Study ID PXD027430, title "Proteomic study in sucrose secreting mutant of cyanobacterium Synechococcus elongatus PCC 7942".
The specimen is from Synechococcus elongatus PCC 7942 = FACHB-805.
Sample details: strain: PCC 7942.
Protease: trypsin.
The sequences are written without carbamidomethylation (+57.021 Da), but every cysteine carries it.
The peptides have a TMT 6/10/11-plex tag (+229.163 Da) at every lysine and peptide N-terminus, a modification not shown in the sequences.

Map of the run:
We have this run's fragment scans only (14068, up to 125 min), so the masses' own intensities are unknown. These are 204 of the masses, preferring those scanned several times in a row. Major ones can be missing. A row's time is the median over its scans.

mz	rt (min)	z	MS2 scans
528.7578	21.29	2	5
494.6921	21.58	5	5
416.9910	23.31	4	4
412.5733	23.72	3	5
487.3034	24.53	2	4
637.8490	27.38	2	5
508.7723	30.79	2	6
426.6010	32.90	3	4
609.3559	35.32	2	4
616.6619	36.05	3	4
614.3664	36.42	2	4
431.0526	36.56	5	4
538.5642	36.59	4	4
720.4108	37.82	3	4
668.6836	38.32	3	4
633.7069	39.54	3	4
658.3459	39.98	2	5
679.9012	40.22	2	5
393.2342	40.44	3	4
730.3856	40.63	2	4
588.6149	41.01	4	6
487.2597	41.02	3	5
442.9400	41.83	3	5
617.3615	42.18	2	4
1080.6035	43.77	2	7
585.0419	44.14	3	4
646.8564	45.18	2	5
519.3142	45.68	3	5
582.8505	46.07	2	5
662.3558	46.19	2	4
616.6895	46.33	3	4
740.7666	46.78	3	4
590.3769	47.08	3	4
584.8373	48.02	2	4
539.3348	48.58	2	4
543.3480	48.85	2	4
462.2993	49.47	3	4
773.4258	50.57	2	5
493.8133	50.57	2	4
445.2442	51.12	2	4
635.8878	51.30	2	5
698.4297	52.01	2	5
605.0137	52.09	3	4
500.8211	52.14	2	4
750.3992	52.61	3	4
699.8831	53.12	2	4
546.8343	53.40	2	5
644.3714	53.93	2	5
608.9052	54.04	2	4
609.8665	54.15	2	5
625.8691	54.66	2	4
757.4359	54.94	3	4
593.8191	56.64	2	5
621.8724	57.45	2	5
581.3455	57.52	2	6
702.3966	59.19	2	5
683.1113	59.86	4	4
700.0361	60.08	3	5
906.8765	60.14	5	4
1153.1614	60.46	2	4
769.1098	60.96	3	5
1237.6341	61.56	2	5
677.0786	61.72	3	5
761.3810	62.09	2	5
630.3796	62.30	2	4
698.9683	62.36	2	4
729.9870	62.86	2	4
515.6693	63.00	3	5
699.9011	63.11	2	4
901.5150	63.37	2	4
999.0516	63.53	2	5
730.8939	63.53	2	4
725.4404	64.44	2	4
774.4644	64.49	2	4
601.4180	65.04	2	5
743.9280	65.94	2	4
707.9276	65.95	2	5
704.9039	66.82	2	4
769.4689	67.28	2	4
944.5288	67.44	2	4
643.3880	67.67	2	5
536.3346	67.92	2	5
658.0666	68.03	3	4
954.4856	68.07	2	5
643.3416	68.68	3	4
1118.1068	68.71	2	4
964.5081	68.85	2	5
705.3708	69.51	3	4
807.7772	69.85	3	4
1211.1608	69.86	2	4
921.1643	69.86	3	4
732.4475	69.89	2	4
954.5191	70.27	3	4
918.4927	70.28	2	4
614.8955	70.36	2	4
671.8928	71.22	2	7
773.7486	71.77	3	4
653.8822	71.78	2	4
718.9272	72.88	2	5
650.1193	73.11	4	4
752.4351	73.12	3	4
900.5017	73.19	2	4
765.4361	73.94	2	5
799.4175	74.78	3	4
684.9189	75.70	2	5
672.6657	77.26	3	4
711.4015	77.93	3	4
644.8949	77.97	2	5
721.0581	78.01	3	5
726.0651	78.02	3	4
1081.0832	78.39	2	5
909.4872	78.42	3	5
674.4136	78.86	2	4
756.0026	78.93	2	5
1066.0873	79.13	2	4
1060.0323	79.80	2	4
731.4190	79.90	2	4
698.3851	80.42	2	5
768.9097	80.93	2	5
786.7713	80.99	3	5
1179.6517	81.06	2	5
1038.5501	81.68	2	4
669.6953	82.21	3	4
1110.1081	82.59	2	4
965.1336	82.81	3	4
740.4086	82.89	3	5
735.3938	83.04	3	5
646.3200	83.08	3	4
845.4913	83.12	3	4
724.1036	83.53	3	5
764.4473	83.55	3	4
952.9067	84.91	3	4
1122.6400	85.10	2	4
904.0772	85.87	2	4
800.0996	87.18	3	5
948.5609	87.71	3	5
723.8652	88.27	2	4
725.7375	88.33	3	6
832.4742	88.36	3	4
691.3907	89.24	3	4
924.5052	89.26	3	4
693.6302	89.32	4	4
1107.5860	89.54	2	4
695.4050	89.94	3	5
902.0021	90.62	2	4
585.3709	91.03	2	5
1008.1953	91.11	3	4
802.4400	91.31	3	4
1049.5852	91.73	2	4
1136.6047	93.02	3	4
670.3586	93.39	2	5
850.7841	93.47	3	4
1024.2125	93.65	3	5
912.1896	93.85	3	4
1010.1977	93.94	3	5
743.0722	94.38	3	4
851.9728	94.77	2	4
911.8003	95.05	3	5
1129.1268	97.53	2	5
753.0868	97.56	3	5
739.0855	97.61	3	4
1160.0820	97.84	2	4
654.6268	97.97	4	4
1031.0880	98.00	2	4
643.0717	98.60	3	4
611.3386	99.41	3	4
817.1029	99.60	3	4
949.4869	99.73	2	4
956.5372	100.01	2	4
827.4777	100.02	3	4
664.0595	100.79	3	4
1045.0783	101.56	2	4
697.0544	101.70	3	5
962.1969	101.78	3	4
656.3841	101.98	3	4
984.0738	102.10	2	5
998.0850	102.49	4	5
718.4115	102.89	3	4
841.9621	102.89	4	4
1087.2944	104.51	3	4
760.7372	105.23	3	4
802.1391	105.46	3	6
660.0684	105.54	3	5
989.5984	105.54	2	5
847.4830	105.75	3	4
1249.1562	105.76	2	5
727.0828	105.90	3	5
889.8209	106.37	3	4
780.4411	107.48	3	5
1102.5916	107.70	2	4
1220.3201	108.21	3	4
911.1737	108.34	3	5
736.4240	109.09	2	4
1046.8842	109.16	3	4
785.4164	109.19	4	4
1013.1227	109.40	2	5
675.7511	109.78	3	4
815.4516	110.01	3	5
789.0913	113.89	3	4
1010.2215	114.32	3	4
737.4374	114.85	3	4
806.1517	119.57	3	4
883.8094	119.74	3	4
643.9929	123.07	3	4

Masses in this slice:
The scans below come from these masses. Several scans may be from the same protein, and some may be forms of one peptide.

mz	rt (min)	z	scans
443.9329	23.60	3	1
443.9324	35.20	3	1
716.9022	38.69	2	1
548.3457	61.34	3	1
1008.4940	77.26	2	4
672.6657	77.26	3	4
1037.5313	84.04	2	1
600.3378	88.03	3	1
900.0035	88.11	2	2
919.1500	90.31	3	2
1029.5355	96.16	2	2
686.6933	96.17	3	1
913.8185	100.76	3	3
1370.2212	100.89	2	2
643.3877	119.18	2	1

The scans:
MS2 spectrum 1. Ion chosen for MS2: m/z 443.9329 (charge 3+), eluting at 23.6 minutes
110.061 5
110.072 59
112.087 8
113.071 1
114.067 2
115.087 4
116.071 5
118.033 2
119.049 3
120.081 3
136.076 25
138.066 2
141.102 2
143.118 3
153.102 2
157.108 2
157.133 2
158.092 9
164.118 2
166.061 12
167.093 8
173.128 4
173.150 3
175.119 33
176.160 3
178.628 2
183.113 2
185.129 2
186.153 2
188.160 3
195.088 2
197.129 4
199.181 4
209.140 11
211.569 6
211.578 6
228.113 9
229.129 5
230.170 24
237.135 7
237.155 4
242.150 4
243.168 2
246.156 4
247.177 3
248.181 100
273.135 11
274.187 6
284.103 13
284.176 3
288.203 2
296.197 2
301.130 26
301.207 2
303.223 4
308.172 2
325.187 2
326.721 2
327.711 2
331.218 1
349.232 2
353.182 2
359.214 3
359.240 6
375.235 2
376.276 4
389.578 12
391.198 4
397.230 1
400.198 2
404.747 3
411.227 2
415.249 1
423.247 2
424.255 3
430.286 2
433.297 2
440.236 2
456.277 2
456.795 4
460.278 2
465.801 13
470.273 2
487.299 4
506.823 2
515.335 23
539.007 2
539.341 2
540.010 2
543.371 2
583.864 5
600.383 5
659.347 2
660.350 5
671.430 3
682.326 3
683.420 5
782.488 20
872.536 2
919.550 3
Marked peaks: {"y1": 175.119, "y2": 246.156, "y3": 359.240, "y4": 487.299, "y5": 600.383, "y1-H2O": 157.108, "y1-NH3": 158.092, "y2-NH3": 229.129, "y4-NH3": 470.273, "y6-H2O": 683.420, "y7-H2O": 782.488, "y8-H2O": 919.550, "y8-H2O 2+": 460.278, "immonium H": 110.072, "immonium R-NH3": 112.087, "immonium Y": 136.076, "cleaved tag": 230.170}
Proposed peptide: YHVTLQIAR, probability 98%
Protein: DNA-directed RNA polymerase subunit omega (rpoZ, Q31MH9)

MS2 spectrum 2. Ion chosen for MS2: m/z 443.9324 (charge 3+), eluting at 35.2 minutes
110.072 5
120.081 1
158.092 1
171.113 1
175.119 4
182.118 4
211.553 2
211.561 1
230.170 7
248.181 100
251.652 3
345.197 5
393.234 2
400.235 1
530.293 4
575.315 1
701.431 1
Marked peaks: {"y1": 175.119, "y6": 701.431, "b1": 393.234, "b2": 530.293, "y1-NH3": 158.092, "immonium H": 110.072, "cleaved tag": 230.170}
Proposed peptide: YHVTLQIAR, probability 90%
Protein: DNA-directed RNA polymerase subunit omega (rpoZ, Q31MH9)

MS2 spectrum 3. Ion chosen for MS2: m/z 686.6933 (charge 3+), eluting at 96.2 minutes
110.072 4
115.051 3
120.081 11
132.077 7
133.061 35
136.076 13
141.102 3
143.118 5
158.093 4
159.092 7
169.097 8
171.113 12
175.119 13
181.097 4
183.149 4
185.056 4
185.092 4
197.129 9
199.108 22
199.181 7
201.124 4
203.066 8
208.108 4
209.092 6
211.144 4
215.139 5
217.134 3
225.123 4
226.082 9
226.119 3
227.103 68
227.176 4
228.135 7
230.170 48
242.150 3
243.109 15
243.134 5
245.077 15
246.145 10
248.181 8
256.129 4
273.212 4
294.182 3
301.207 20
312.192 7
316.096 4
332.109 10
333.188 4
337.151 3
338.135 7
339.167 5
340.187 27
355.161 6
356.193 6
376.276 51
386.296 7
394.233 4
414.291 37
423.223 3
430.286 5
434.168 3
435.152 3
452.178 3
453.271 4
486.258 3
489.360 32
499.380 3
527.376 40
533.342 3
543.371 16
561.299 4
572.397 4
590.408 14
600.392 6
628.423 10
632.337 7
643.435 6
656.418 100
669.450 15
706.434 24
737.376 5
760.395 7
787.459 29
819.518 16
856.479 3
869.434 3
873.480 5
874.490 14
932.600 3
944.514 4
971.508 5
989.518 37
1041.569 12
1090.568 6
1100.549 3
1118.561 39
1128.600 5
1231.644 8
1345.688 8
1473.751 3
Marked peaks: {"y2": 133.061, "y3": 246.145, "b1": 301.207, "b2": 414.291, "b3": 527.376, "b4": 656.418, "b5": 787.459, "b6": 874.490, "b7": 989.518, "b8": 1118.561, "b9": 1231.644, "b10": 1345.688, "b11": 1473.751, "y2-H2O": 115.051, "y3-H2O": 228.135, "b6-H2O": 856.479, "b7-H2O": 971.508, "b8-H2O": 1100.549, "a1": 273.212, "a2": 386.296, "a3": 499.380, "a4": 628.423, "a8": 1090.568, "int. SDE": 332.109, "int. QPE-H2O": 337.151, "int. PEI": 340.187, "int. QPE": 355.161, "int. LNQ": 356.193, "int. PEII": 453.271, "cleaved tag": 230.170}
Proposed peptide: AILEMSDELNQPEIIGG, probability 99%
Protein: DNA-directed RNA polymerase subunit omega (rpoZ, Q31MH9)

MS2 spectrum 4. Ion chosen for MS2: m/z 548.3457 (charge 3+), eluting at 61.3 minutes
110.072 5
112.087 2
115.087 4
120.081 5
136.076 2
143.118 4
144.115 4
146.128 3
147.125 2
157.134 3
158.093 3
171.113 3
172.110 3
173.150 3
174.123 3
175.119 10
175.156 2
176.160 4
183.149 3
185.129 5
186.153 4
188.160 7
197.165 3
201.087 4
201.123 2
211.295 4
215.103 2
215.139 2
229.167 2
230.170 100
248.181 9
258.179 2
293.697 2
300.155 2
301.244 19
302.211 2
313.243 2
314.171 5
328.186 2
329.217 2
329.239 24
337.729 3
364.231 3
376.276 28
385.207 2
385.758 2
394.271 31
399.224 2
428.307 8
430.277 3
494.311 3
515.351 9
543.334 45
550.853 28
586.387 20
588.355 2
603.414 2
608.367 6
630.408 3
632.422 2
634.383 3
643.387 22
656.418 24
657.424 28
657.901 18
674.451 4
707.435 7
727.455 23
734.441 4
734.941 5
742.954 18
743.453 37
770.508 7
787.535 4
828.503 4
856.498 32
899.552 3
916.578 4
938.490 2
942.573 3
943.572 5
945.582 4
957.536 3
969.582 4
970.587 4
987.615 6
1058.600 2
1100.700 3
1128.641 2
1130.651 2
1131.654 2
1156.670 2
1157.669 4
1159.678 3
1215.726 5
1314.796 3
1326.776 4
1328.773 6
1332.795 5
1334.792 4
Marked peaks: {"y1": 376.276, "y3": 603.414, "y3 2+": 302.211, "y4": 674.451, "y4 2+": 337.729, "y5": 787.535, "y5 2+": 394.271, "y6": 916.578, "y7": 987.615, "y7 2+": 494.311, "y8": 1100.700, "y8 2+": 550.853, "y9": 1215.726, "y9 2+": 608.367, "y10": 1314.796, "y10 2+": 657.901, "b1": 329.239, "b2": 428.307, "b3": 543.334, "b4": 656.418, "b5": 727.455, "b6": 856.498, "b7": 969.582, "b10 2+": 634.383, "y2-NH3": 515.351, "y2-NH3 2+": 258.179, "y3-NH3": 586.387, "y3-NH3 2+": 293.697, "y4-NH3": 657.424, "y4-NH3 2+": 329.217, "y5-NH3": 770.508, "y5-NH3 2+": 385.758, "y6-NH3": 899.552, "y7-NH3": 970.587, "a1": 301.244, "a6": 828.503, "int. LA-CO": 157.134, "int. LA": 185.129, "int. AE": 201.087, "int. VD": 215.103, "int. DLA": 300.155, "int. LAE": 314.171, "int. VDL": 328.186, "int. AELA": 385.207, "int. VDLA": 399.224, "immonium R-NH3": 112.087, "cleaved tag": 230.170}
Proposed peptide: VVDLAELAARK, probability 99%
Protein: Glyceraldehyde-3-phosphate dehydrogenase (gap2, Q9R6W2)

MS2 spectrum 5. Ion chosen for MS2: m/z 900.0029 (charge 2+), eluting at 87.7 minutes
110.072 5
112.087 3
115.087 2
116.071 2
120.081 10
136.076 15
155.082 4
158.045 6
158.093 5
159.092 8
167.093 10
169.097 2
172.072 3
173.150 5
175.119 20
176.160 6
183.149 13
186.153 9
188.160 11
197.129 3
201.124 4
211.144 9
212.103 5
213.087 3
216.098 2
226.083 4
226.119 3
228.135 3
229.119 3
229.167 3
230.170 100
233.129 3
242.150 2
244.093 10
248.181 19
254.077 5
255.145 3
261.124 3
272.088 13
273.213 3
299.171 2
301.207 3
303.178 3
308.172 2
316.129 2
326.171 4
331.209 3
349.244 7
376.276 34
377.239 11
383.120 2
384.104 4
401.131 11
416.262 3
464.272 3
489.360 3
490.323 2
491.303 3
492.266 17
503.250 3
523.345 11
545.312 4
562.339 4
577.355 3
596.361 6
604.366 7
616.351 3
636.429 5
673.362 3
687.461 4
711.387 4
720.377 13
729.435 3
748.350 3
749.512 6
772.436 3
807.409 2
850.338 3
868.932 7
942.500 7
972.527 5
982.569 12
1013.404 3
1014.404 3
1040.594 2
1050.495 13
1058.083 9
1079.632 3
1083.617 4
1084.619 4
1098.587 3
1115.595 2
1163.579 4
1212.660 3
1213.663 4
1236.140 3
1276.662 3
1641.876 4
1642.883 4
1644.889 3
Marked peaks: {"y1": 376.276, "y2": 523.345, "y3": 636.429, "y4": 749.512, "y7": 1079.632, "b1": 377.239, "b2": 492.266, "b4": 720.377, "b5": 807.409, "b7": 1050.495, "b8": 1163.579, "b9": 1276.662, "a1": 349.244, "a2": 464.272, "a3": 577.355, "immonium F": 120.081, "cleaved tag": 230.170}
Proposed peptide: FDLDSQDLLFK, probability 99%
Protein: DNA-directed RNA polymerase subunit omega (rpoZ, Q31MH9)

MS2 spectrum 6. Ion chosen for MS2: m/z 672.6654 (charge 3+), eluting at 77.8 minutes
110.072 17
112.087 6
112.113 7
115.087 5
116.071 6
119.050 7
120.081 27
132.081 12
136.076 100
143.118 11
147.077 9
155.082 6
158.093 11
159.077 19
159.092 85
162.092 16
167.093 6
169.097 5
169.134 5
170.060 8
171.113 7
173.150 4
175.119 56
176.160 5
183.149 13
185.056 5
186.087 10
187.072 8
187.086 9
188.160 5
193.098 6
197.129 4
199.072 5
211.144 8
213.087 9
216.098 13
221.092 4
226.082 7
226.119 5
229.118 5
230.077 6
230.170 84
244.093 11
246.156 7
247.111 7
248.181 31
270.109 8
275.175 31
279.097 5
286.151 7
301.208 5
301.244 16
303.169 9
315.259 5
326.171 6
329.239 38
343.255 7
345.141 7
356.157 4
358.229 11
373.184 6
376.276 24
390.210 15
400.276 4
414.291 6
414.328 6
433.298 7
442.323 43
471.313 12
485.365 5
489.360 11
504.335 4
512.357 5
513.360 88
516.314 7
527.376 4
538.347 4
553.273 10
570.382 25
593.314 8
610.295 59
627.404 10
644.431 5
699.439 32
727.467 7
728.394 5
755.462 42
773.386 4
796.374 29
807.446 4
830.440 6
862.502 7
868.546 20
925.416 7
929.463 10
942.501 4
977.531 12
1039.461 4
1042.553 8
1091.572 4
Marked peaks: {"y1": 175.119, "y3": 390.210, "y4": 553.273, "y5": 610.295, "y6": 796.374, "y7": 925.416, "y8": 1039.461, "b1": 329.239, "b2": 442.323, "b3": 513.360, "b4": 699.439, "b5": 862.502, "b6": 977.531, "b7": 1091.572, "y1-NH3": 158.093, "y2-NH3": 286.151, "y3-NH3": 373.184, "a1": 301.244, "a2": 414.328, "a3": 485.365, "int. GY-CO": 193.098, "int. SQ": 216.098, "int. GY": 221.092, "int. NE-H2O": 226.082, "int. DN": 230.077, "int. NE": 244.093, "int. YD": 279.097, "immonium R-NH3": 112.087, "immonium Y": 136.076, "immonium W": 159.092, "cleaved tag": 230.170}
Proposed peptide: VIAWYDNEWGYSQR, probability 99%
Protein: Glyceraldehyde-3-phosphate dehydrogenase (gap2, Q9R6W2)

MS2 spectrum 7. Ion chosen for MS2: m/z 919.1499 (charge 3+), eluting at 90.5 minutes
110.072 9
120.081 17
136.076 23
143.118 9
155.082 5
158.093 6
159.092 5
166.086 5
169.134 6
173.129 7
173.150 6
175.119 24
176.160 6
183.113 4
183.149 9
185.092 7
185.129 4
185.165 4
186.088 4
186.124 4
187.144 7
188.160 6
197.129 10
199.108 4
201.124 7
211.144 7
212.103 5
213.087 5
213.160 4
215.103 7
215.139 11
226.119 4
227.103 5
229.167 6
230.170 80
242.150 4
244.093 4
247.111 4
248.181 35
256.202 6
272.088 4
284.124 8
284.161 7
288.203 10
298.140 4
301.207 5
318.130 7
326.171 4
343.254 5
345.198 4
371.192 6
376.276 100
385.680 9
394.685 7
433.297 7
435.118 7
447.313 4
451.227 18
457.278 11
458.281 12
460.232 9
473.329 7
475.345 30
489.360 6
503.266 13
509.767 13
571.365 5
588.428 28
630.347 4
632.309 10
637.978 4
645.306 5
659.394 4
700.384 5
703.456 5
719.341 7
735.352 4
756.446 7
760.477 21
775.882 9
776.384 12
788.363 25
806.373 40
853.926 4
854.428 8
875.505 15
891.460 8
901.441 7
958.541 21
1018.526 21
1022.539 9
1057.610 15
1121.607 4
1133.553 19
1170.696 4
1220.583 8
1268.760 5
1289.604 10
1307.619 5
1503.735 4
Marked peaks: {"y1": 376.276, "y2": 475.345, "y3": 588.428, "y4": 703.456, "y5": 760.477, "y6": 875.505, "y7": 1022.539, "y8": 1121.607, "b3": 503.266, "b4": 632.309, "b5": 719.341, "b6": 806.373, "b8": 1018.526, "b9": 1133.553, "b10": 1220.583, "b11": 1307.619, "y7-CH4SO": 958.541, "y8-CH4SO": 1057.610, "y9-CH4SO": 1170.696, "b6-H2O": 788.363, "b7-H2O": 901.441, "b11-H2O": 1289.604, "b13-H2O": 1503.735, "int. M(+15.99)DGD": 435.118, "cleaved tag": 230.170}
Proposed peptide: GTDESSIVDSSLTLVM(+15.99)DGDLVK, probability 99%
Protein: Glyceraldehyde-3-phosphate dehydrogenase (gap2, Q9R6W2)

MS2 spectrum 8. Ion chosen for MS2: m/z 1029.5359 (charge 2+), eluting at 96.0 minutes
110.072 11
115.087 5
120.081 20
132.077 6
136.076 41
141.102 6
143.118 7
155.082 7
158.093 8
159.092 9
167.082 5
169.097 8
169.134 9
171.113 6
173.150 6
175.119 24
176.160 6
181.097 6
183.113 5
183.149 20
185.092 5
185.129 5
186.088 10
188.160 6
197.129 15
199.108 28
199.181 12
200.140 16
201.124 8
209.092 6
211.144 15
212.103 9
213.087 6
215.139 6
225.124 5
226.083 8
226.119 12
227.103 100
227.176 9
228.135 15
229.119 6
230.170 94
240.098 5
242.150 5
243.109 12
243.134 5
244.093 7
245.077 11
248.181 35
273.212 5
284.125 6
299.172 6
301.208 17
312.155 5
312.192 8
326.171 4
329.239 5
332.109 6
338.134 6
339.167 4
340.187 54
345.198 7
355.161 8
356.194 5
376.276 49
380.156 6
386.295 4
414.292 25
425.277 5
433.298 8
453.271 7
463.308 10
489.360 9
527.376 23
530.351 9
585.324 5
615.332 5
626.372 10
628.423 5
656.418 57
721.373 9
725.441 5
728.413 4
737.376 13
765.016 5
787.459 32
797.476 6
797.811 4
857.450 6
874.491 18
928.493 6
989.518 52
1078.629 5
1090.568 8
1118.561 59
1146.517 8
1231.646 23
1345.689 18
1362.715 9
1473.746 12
The same neutral mass as scan 3, at another charge and at about the same time. Recurring here: scan 3's b4, b5, b6, b7, b8, b9, b10 and b11.
Marked peaks: {"y6": 585.324, "b1": 301.208, "b2": 414.292, "b3": 527.376, "b4": 656.418, "b5": 787.459, "b6": 874.491, "b7": 989.518, "b8": 1118.561, "b9": 1231.646, "b10": 1345.689, "b11": 1473.746, "y3-H2O": 228.135, "a1": 273.212, "a2": 386.295, "a4": 628.423, "a8": 1090.568, "int. SDE": 332.109, "int. PEI": 340.187, "int. QPE": 355.161, "int. LNQ": 356.194, "int. PEII": 453.271, "cleaved tag": 230.170}
Proposed peptide: AILEMSDELNQPEIIGG, probability 99%
Protein: DNA-directed RNA polymerase subunit omega (rpoZ, Q31MH9)

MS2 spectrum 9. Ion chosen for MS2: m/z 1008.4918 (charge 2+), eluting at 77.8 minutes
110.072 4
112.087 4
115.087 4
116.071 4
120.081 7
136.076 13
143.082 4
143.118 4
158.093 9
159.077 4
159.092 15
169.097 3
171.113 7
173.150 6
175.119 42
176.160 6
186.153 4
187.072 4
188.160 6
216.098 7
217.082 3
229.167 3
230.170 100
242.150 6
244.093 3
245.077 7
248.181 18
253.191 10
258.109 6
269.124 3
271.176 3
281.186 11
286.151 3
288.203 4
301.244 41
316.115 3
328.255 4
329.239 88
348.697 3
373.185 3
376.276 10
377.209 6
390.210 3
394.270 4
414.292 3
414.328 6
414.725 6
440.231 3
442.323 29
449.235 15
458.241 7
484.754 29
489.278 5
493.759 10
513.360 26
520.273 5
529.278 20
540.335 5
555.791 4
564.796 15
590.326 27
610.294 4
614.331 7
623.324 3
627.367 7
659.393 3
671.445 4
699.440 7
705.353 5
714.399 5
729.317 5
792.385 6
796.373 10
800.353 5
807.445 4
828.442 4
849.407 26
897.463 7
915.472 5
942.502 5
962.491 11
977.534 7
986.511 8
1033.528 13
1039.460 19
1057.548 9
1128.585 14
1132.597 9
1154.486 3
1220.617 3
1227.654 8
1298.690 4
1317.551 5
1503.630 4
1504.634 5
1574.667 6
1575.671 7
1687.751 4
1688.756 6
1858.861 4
Same neutral mass as scan 6, in a different charge state and at about the same time. Shared peaks include scan 6's b3, b4, b6, y1, y3, y5, y6 and y8.
Marked peaks: {"y1": 175.119, "y3": 390.210, "y5": 610.294, "y6": 796.373, "y8": 1039.460, "y9": 1154.486, "y10": 1317.551, "y11": 1503.630, "y12": 1574.667, "y13": 1687.751, "b1": 329.239, "b2": 442.323, "b3": 513.360, "b4": 699.440, "b6": 977.534, "b8": 1220.617, "y1-NH3": 158.093, "y2-NH3": 286.151, "y3-NH3": 373.185, "a1": 301.244, "a2": 414.328, "a4": 671.445, "immonium R-NH3": 112.087, "immonium Y": 136.076, "immonium W": 159.092, "cleaved tag": 230.170, "y11 isotope": 1504.634, "y12 isotope": 1575.671, "y13 isotope": 1688.756}
Proposed peptide: VIAWYDNEWGYSQR, probability 99%
Protein: Glyceraldehyde-3-phosphate dehydrogenase (gap2, Q9R6W2)

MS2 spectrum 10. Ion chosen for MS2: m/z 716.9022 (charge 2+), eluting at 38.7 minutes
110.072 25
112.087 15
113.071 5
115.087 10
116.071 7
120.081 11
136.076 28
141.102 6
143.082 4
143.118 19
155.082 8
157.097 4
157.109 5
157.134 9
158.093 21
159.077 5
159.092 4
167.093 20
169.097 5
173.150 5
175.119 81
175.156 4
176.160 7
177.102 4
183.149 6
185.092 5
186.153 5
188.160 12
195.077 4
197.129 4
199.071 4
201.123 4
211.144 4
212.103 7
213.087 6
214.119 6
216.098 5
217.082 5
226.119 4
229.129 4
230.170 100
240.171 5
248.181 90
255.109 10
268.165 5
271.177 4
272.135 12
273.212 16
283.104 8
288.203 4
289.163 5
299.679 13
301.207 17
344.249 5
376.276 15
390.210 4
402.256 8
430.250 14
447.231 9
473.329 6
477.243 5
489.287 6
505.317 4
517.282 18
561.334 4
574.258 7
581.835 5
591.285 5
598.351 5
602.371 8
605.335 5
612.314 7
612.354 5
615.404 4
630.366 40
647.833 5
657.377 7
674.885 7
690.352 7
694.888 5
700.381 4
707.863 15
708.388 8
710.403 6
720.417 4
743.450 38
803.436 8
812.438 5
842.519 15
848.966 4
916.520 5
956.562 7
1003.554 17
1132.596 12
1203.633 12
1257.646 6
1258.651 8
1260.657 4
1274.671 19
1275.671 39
Marked peaks: {"y1": 175.119, "y2": 289.163, "y3": 390.210, "y4": 477.243, "y5": 591.285, "y6": 690.352, "y7": 803.436, "y8": 916.520, "y9": 1003.554, "y10": 1132.596, "b1": 301.207, "b2": 430.250, "b3": 517.282, "b4": 630.366, "b5": 743.450, "b6": 842.519, "b7": 956.562, "y1-H2O": 157.109, "y1-NH3": 158.093, "y2-NH3": 272.135, "y5-NH3": 574.258, "b4-H2O": 612.354, "a1": 273.212, "a2": 402.256, "a3": 489.287, "a4": 602.371, "p-NH3 2+": 708.388, "immonium R-NH3": 112.087, "cleaved tag": 230.170}
Proposed peptide: AESLIVNSTNR, probability 99%
Protein: DNA-directed RNA polymerase subunit omega (rpoZ, Q31MH9)

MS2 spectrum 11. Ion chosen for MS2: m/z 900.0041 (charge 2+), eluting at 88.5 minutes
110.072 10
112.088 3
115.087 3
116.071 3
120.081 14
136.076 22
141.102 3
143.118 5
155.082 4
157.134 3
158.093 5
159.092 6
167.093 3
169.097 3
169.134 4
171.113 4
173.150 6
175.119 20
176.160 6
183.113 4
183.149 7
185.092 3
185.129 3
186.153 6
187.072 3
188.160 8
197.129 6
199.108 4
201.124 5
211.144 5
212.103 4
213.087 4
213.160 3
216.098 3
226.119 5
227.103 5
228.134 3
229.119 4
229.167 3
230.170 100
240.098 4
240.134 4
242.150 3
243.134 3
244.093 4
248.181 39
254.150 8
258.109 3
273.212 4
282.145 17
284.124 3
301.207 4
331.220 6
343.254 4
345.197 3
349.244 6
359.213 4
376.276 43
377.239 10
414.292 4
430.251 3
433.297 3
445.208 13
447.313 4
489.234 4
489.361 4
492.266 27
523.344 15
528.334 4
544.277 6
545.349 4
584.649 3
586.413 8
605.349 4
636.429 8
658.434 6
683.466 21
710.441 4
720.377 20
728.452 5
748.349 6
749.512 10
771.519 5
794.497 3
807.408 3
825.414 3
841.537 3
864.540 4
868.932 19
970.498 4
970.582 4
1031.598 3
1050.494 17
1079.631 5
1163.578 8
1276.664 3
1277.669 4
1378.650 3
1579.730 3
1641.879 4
The same precursor as scan 5. The peaks in common include that scan's b7, b8, b9, y1, y2, y3, y4 and y7.
Marked peaks: {"y1": 376.276, "y2": 523.344, "y3": 636.429, "y4": 749.512, "y5": 864.540, "y7": 1079.631, "b1": 377.239, "b2": 492.266, "b3": 605.349, "b4": 720.377, "b5": 807.408, "b7": 1050.494, "b8": 1163.578, "b9": 1276.664, "a1": 349.244, "immonium F": 120.081, "cleaved tag": 230.170, "b9 isotope": 1277.669}
Proposed peptide: FDLDSQDLLFK, probability 99%
Protein: DNA-directed RNA polymerase subunit omega (rpoZ, Q31MH9)

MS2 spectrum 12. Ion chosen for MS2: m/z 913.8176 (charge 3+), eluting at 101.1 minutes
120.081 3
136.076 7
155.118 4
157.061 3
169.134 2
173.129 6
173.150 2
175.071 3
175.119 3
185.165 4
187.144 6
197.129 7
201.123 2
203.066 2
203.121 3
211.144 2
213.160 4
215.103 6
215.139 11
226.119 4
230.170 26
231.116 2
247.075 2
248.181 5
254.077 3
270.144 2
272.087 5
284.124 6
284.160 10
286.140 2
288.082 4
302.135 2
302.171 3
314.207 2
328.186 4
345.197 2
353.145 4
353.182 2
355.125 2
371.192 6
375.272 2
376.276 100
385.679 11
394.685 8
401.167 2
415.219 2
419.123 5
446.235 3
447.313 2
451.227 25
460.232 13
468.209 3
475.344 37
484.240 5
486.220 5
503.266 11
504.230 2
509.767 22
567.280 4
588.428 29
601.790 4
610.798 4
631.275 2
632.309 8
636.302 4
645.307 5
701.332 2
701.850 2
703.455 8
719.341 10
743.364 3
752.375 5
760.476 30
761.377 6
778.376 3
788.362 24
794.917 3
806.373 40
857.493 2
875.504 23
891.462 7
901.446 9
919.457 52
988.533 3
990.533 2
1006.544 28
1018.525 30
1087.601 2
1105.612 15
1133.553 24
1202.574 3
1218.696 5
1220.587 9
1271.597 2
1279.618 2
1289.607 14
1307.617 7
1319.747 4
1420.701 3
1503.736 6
Against scan 7, the neutral mass is about 16.00 Da lighter. The peaks in common include scan 7's b10, b11, y1, y2, y3, y4, y5 and y6. Moved by the same mass: scan 7's y7 to 1006.544, y8 to 1105.612.
Marked peaks: {"y1": 376.276, "y2": 475.344, "y3": 588.428, "y4": 703.455, "y5": 760.476, "y6": 875.504, "y7": 1006.544, "y8": 1105.612, "y9": 1218.696, "y10": 1319.747, "b3": 503.266, "b4": 632.309, "b5": 719.341, "b6": 806.373, "b7": 919.457, "b8": 1018.525, "b9": 1133.553, "b10": 1220.587, "b11": 1307.617, "b12": 1420.701, "y6-H2O": 857.493, "y7-H2O": 988.533, "y8-H2O": 1087.601, "b5-H2O": 701.332, "b6-H2O": 788.362, "b7-H2O": 901.446, "b10-H2O": 1202.574, "b11-H2O": 1289.607, "b13-H2O": 1503.736, "a6": 778.376, "a7": 891.462, "a8": 990.533, "a11": 1279.618, "int. SS-H2O": 157.061, "int. SI-CO": 173.129, "int. SS": 175.071, "int. IV-CO": 185.165, "int. LT-CO": 187.144, "int. LT-H2O": 197.129, "int. SI": 201.123, "int. DS": 203.066, "int. VM-CO": 203.121, "int. IV": 213.160, "int. VD": 215.103, "int. LT": 215.139, "int. VM": 231.116, "int. MD": 247.075, "int. VDS-H2O": 284.124, "int. SLT-H2O": 284.160, "int. GDL": 286.140, "int. DGD": 288.082, "int. VDS": 302.135, "int. SLT": 302.171, "int. TLV": 314.207, "int. IVD": 328.186, "int. DGDL": 401.167, "int. SIVD": 415.219, "int. MDGD": 419.123, "cleaved tag": 230.170}
Proposed peptide: GTDESSIVDSSLTLVMDGDLVK, probability 99%
Protein: Glyceraldehyde-3-phosphate dehydrogenase (gap2, Q9R6W2)

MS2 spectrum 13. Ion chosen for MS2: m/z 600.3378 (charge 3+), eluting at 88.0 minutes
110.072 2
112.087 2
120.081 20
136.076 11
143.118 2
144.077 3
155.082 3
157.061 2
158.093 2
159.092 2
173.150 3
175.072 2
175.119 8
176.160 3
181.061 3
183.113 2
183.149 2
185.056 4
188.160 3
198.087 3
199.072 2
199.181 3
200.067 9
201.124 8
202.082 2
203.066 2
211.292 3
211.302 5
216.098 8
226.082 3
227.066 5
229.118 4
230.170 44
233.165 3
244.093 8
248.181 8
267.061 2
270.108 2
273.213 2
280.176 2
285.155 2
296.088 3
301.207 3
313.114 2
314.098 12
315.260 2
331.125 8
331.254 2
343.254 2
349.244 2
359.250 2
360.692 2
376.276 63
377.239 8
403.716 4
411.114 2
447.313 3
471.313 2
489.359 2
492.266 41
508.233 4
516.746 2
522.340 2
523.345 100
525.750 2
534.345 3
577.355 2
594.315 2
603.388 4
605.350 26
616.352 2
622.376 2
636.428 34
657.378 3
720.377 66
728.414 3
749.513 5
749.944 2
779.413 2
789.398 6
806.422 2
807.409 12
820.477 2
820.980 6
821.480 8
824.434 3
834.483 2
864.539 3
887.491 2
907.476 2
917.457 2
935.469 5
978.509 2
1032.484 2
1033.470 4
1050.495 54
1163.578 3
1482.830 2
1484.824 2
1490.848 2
Same neutral mass as scan 5, in a different charge state and at about the same time. The peaks in common include that scan's b4, b5, b7, b8, y1, y2, y3 and y4.
Marked peaks: {"y1": 376.276, "y2": 523.345, "y3": 636.428, "y4": 749.513, "y5": 864.539, "b1": 377.239, "b2": 492.266, "b3": 605.350, "b4": 720.377, "b5": 807.409, "b6": 935.469, "b7": 1050.495, "b8": 1163.578, "y1-NH3": 359.250, "b5-H2O": 789.398, "b6-H2O": 917.457, "b7-H2O": 1032.484, "b7-NH3": 1033.470, "a1": 349.244, "a3": 577.355, "a5": 779.413, "a6": 907.476, "int. DS-CO": 175.072, "int. DS-H2O": 185.056, "int. SQ-H2O": 198.087, "int. DL-CO": 201.124, "int. DS": 203.066, "int. SQ": 216.098, "int. DL": 229.118, "int. QD": 244.093, "int. DSQ-H2O": 313.114, "int. DSQ": 331.125, "immonium F": 120.081, "cleaved tag": 230.170}
Proposed peptide: FDLDSQDLLFK, probability 99%
Protein: DNA-directed RNA polymerase subunit omega (rpoZ, Q31MH9)

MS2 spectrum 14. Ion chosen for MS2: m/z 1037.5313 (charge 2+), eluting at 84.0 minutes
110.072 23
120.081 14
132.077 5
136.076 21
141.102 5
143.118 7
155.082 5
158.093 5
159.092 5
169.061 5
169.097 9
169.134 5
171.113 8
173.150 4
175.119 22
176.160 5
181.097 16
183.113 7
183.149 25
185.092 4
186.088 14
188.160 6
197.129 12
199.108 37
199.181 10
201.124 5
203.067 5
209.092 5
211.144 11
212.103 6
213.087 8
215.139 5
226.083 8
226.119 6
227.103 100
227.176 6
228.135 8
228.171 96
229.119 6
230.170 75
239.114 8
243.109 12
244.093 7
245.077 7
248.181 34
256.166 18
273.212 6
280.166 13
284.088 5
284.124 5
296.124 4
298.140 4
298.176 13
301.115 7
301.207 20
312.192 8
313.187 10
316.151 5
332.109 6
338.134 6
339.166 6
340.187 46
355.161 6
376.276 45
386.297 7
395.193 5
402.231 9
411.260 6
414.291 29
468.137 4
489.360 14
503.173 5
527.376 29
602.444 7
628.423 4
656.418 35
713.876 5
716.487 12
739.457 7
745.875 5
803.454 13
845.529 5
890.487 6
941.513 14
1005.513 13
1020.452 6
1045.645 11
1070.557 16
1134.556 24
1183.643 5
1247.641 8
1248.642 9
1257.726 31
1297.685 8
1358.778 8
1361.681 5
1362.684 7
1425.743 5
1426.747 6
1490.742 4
Against scan 3, the neutral mass is about 15.99 Da heavier. The peaks in common include scan 3's b1, b2, b3 and b4. Moved by the same mass: scan 3's b5 to 803.454, b6 to 890.487, b7 to 1005.513, b8 to 1134.556, b9 to 1247.641.
Marked peaks: {"b1": 301.207, "b2": 414.291, "b3": 527.376, "b4": 656.418, "b5": 803.454, "b6": 890.487, "b7": 1005.513, "b8": 1134.556, "b9": 1247.641, "b10": 1361.681, "y3-H2O": 228.135, "b5-CH4SO": 739.457, "b7-CH4SO": 941.513, "b8-CH4SO": 1070.557, "b9-CH4SO": 1183.643, "b10-CH4SO": 1297.685, "b11-CH4SO": 1425.743, "a1": 273.212, "a2": 386.297, "a4": 628.423, "cleaved tag": 230.170, "b9 isotope": 1248.642, "b10 isotope": 1362.684, "b11-CH4SO isotope": 1426.747}
Proposed peptide: AILEM(+15.99)SDELNQPEIIGG, probability 90%
Protein: DNA-directed RNA polymerase subunit omega (rpoZ, Q31MH9)

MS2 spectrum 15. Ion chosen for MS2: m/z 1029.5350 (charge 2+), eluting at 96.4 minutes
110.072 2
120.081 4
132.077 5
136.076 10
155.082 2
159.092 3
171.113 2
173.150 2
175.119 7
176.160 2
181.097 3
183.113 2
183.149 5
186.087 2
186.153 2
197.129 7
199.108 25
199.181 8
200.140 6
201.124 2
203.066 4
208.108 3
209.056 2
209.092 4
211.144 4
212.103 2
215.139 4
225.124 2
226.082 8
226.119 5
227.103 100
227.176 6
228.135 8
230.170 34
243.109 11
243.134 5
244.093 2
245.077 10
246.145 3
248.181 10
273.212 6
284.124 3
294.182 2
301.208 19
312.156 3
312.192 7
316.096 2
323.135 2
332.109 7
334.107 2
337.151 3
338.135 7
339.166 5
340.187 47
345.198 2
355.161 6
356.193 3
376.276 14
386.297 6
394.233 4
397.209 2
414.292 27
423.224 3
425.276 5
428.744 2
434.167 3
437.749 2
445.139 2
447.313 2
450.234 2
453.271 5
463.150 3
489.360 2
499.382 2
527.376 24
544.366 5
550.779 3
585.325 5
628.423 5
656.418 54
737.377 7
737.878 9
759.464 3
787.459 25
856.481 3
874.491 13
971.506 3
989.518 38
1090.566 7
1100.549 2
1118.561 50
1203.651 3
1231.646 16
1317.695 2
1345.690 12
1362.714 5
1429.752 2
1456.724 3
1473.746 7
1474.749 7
Same precursor as scan 8 and at about the same time. Shared peaks include that scan's b5, b6, b7, b8, b9, b10, b11 and y6.
Marked peaks: {"y3": 246.145, "y6": 585.325, "b1": 301.208, "b2": 414.292, "b3": 527.376, "b4": 656.418, "b5": 787.459, "b6": 874.491, "b7": 989.518, "b8": 1118.561, "b9": 1231.646, "b10": 1345.690, "b11": 1473.746, "y3-H2O": 228.135, "b6-H2O": 856.481, "b7-H2O": 971.506, "b8-H2O": 1100.549, "b11-NH3": 1456.724, "a1": 273.212, "a2": 386.297, "a3": 499.382, "a4": 628.423, "a5": 759.464, "a8": 1090.566, "a9": 1203.651, "a10": 1317.695, "int. MSD-H2O": 316.096, "int. SDE": 332.109, "int. MSD": 334.107, "int. QPE-H2O": 337.151, "int. PEI": 340.187, "int. QPE": 355.161, "int. LNQ": 356.193, "int. PEII": 453.271, "int. EMSD": 463.150, "cleaved tag": 230.170, "b11 isotope": 1474.749}
Proposed peptide: AILEMSDELNQPEIIGG, probability 99%
Protein: DNA-directed RNA polymerase subunit omega (rpoZ, Q31MH9)

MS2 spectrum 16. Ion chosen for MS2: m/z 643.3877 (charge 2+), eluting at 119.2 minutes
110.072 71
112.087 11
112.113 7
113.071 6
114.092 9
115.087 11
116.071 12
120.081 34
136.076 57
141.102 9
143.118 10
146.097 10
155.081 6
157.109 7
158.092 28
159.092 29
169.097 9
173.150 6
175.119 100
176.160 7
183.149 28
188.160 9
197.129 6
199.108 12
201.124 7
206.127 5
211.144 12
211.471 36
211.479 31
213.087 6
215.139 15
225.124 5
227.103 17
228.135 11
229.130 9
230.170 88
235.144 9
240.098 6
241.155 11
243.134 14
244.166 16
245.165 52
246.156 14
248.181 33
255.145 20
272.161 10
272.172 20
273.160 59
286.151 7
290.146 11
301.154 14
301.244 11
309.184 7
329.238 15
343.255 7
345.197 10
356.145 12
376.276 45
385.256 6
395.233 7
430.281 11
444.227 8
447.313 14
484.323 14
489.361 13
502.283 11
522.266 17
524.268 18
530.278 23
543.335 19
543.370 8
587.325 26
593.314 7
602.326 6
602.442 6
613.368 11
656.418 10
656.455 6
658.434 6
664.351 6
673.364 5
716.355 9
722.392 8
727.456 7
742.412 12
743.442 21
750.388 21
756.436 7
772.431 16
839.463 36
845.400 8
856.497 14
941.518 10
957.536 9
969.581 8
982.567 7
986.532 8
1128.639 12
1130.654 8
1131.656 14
Relative to scan 4, the neutral mass is about 357.25 Da lighter. The peaks in common include scan 4's b1, b3, b4, b5, b6 and b7. Shifted by that mass: that scan's y3 to 246.156 (y2 here), y5 to 430.281 (y4 here), y8 to 743.442 (y7 here), y10 to 957.536 (y9 here).
Marked peaks: {"y1": 175.119, "y2": 246.156, "y4": 430.281, "y7": 743.442, "y9": 957.536, "b1": 329.238, "b3": 543.335, "b4": 656.418, "b5": 727.456, "b6": 856.497, "b7": 969.581, "y1-H2O": 157.109, "y1-NH3": 158.092, "y2-NH3": 229.130, "a1": 301.244, "immonium R-NH3": 112.087, "cleaved tag": 230.170}
Proposed peptide: VVDLAELAAR, probability 99%
Protein: Glyceraldehyde-3-phosphate dehydrogenase (gap2, Q9R6W2)

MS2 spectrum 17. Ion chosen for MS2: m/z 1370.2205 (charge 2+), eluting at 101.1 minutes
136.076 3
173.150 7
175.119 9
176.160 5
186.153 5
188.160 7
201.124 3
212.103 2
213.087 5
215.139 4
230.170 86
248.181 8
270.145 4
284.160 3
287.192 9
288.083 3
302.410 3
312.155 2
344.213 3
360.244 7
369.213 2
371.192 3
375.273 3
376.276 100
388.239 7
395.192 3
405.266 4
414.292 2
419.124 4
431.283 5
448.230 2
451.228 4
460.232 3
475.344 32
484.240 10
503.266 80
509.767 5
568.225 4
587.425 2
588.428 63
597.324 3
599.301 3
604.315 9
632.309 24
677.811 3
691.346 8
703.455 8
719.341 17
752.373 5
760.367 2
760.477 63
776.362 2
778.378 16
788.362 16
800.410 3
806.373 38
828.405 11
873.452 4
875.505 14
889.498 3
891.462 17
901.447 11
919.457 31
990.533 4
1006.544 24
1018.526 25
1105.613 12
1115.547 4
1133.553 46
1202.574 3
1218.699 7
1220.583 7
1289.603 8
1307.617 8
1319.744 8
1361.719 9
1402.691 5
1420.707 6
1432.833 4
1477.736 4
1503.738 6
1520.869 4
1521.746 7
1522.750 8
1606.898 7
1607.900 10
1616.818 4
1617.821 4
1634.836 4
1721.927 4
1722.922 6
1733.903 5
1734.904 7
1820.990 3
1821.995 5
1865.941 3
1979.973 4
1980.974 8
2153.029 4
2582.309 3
The same neutral mass as scan 12, in a different charge state and at about the same time. Shared peaks include that scan's y3, y4, y5, y6, y7, y8, y9 and y10.
Marked peaks: {"y1": 376.276, "y2": 475.344, "y3": 588.428, "y4": 703.455, "y5": 760.477, "y6": 875.505, "y7": 1006.544, "y8": 1105.613, "y9": 1218.699, "y10": 1319.744, "y11": 1432.833, "y13": 1606.898, "y14": 1721.927, "y15": 1820.990, "b1": 287.192, "b2": 388.239, "b3": 503.266, "b4": 632.309, "b5": 719.341, "b6": 806.373, "b7": 919.457, "b8": 1018.526, "b9": 1133.553, "b10": 1220.583, "b11": 1307.617, "b12": 1420.707, "b13": 1521.746, "b14": 1634.836, "b15": 1733.903, "b17": 1979.973, "b6-H2O": 788.362, "b7-H2O": 901.447, "b9-H2O": 1115.547, "b10-H2O": 1202.574, "b11-H2O": 1289.603, "b12-H2O": 1402.691, "b13-H2O": 1503.738, "b14-H2O": 1616.818, "a2": 360.244, "a4": 604.315, "a5": 691.346, "a6": 778.378, "a7": 891.462, "a8": 990.533, "p-NH3 2+": 1361.719, "int. SI": 201.124, "int. LT": 215.139, "int. DGD": 288.083, "int. MDGD": 419.124, "cleaved tag": 230.170, "b13 isotope": 1522.750, "y13 isotope": 1607.900, "b14-H2O isotope": 1617.821, "y14 isotope": 1722.922, "b15 isotope": 1734.904, "y15 isotope": 1821.995, "b17 isotope": 1980.974}
Proposed peptide: GTDESSIVDSSLTLVMDGDLVK, probability 99%
Protein: Glyceraldehyde-3-phosphate dehydrogenase (gap2, Q9R6W2)

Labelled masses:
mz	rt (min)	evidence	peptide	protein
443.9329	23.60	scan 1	YHVTLQIAR	rpoZ
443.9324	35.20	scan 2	YHVTLQIAR	rpoZ
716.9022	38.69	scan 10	AESLIVNSTNR	rpoZ
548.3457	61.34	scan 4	VVDLAELAARK	gap2
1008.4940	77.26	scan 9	VIAWYDNEWGYSQR	gap2
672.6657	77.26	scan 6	VIAWYDNEWGYSQR	gap2
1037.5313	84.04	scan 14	AILEM(+15.99)SDELNQPEIIGG	rpoZ
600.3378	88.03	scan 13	FDLDSQDLLFK	rpoZ
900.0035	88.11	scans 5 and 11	FDLDSQDLLFK	rpoZ
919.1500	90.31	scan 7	GTDESSIVDSSLTLVM(+15.99)DGDLVK	gap2
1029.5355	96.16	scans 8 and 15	AILEMSDELNQPEIIGG	rpoZ
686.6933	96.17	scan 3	AILEMSDELNQPEIIGG	rpoZ
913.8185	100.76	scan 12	GTDESSIVDSSLTLVMDGDLVK	gap2
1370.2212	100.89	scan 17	GTDESSIVDSSLTLVMDGDLVK	gap2
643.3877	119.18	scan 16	VVDLAELAAR	gap2

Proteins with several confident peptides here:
- Scans 1, 2, 3, 5, 8, 10, 11, 13, 14 and 15: 4 peptides of DNA-directed RNA polymerase subunit omega (rpoZ, Q31MH9). These scans cover residues 5-35 and 60-76 of its 76 residues.
- Scans 4, 6, 7, 9, 12, 16 and 17: 4 peptides of Glyceraldehyde-3-phosphate dehydrogenase (gap2, Q9R6W2). These scans cover residues 290-336 of its 339 residues.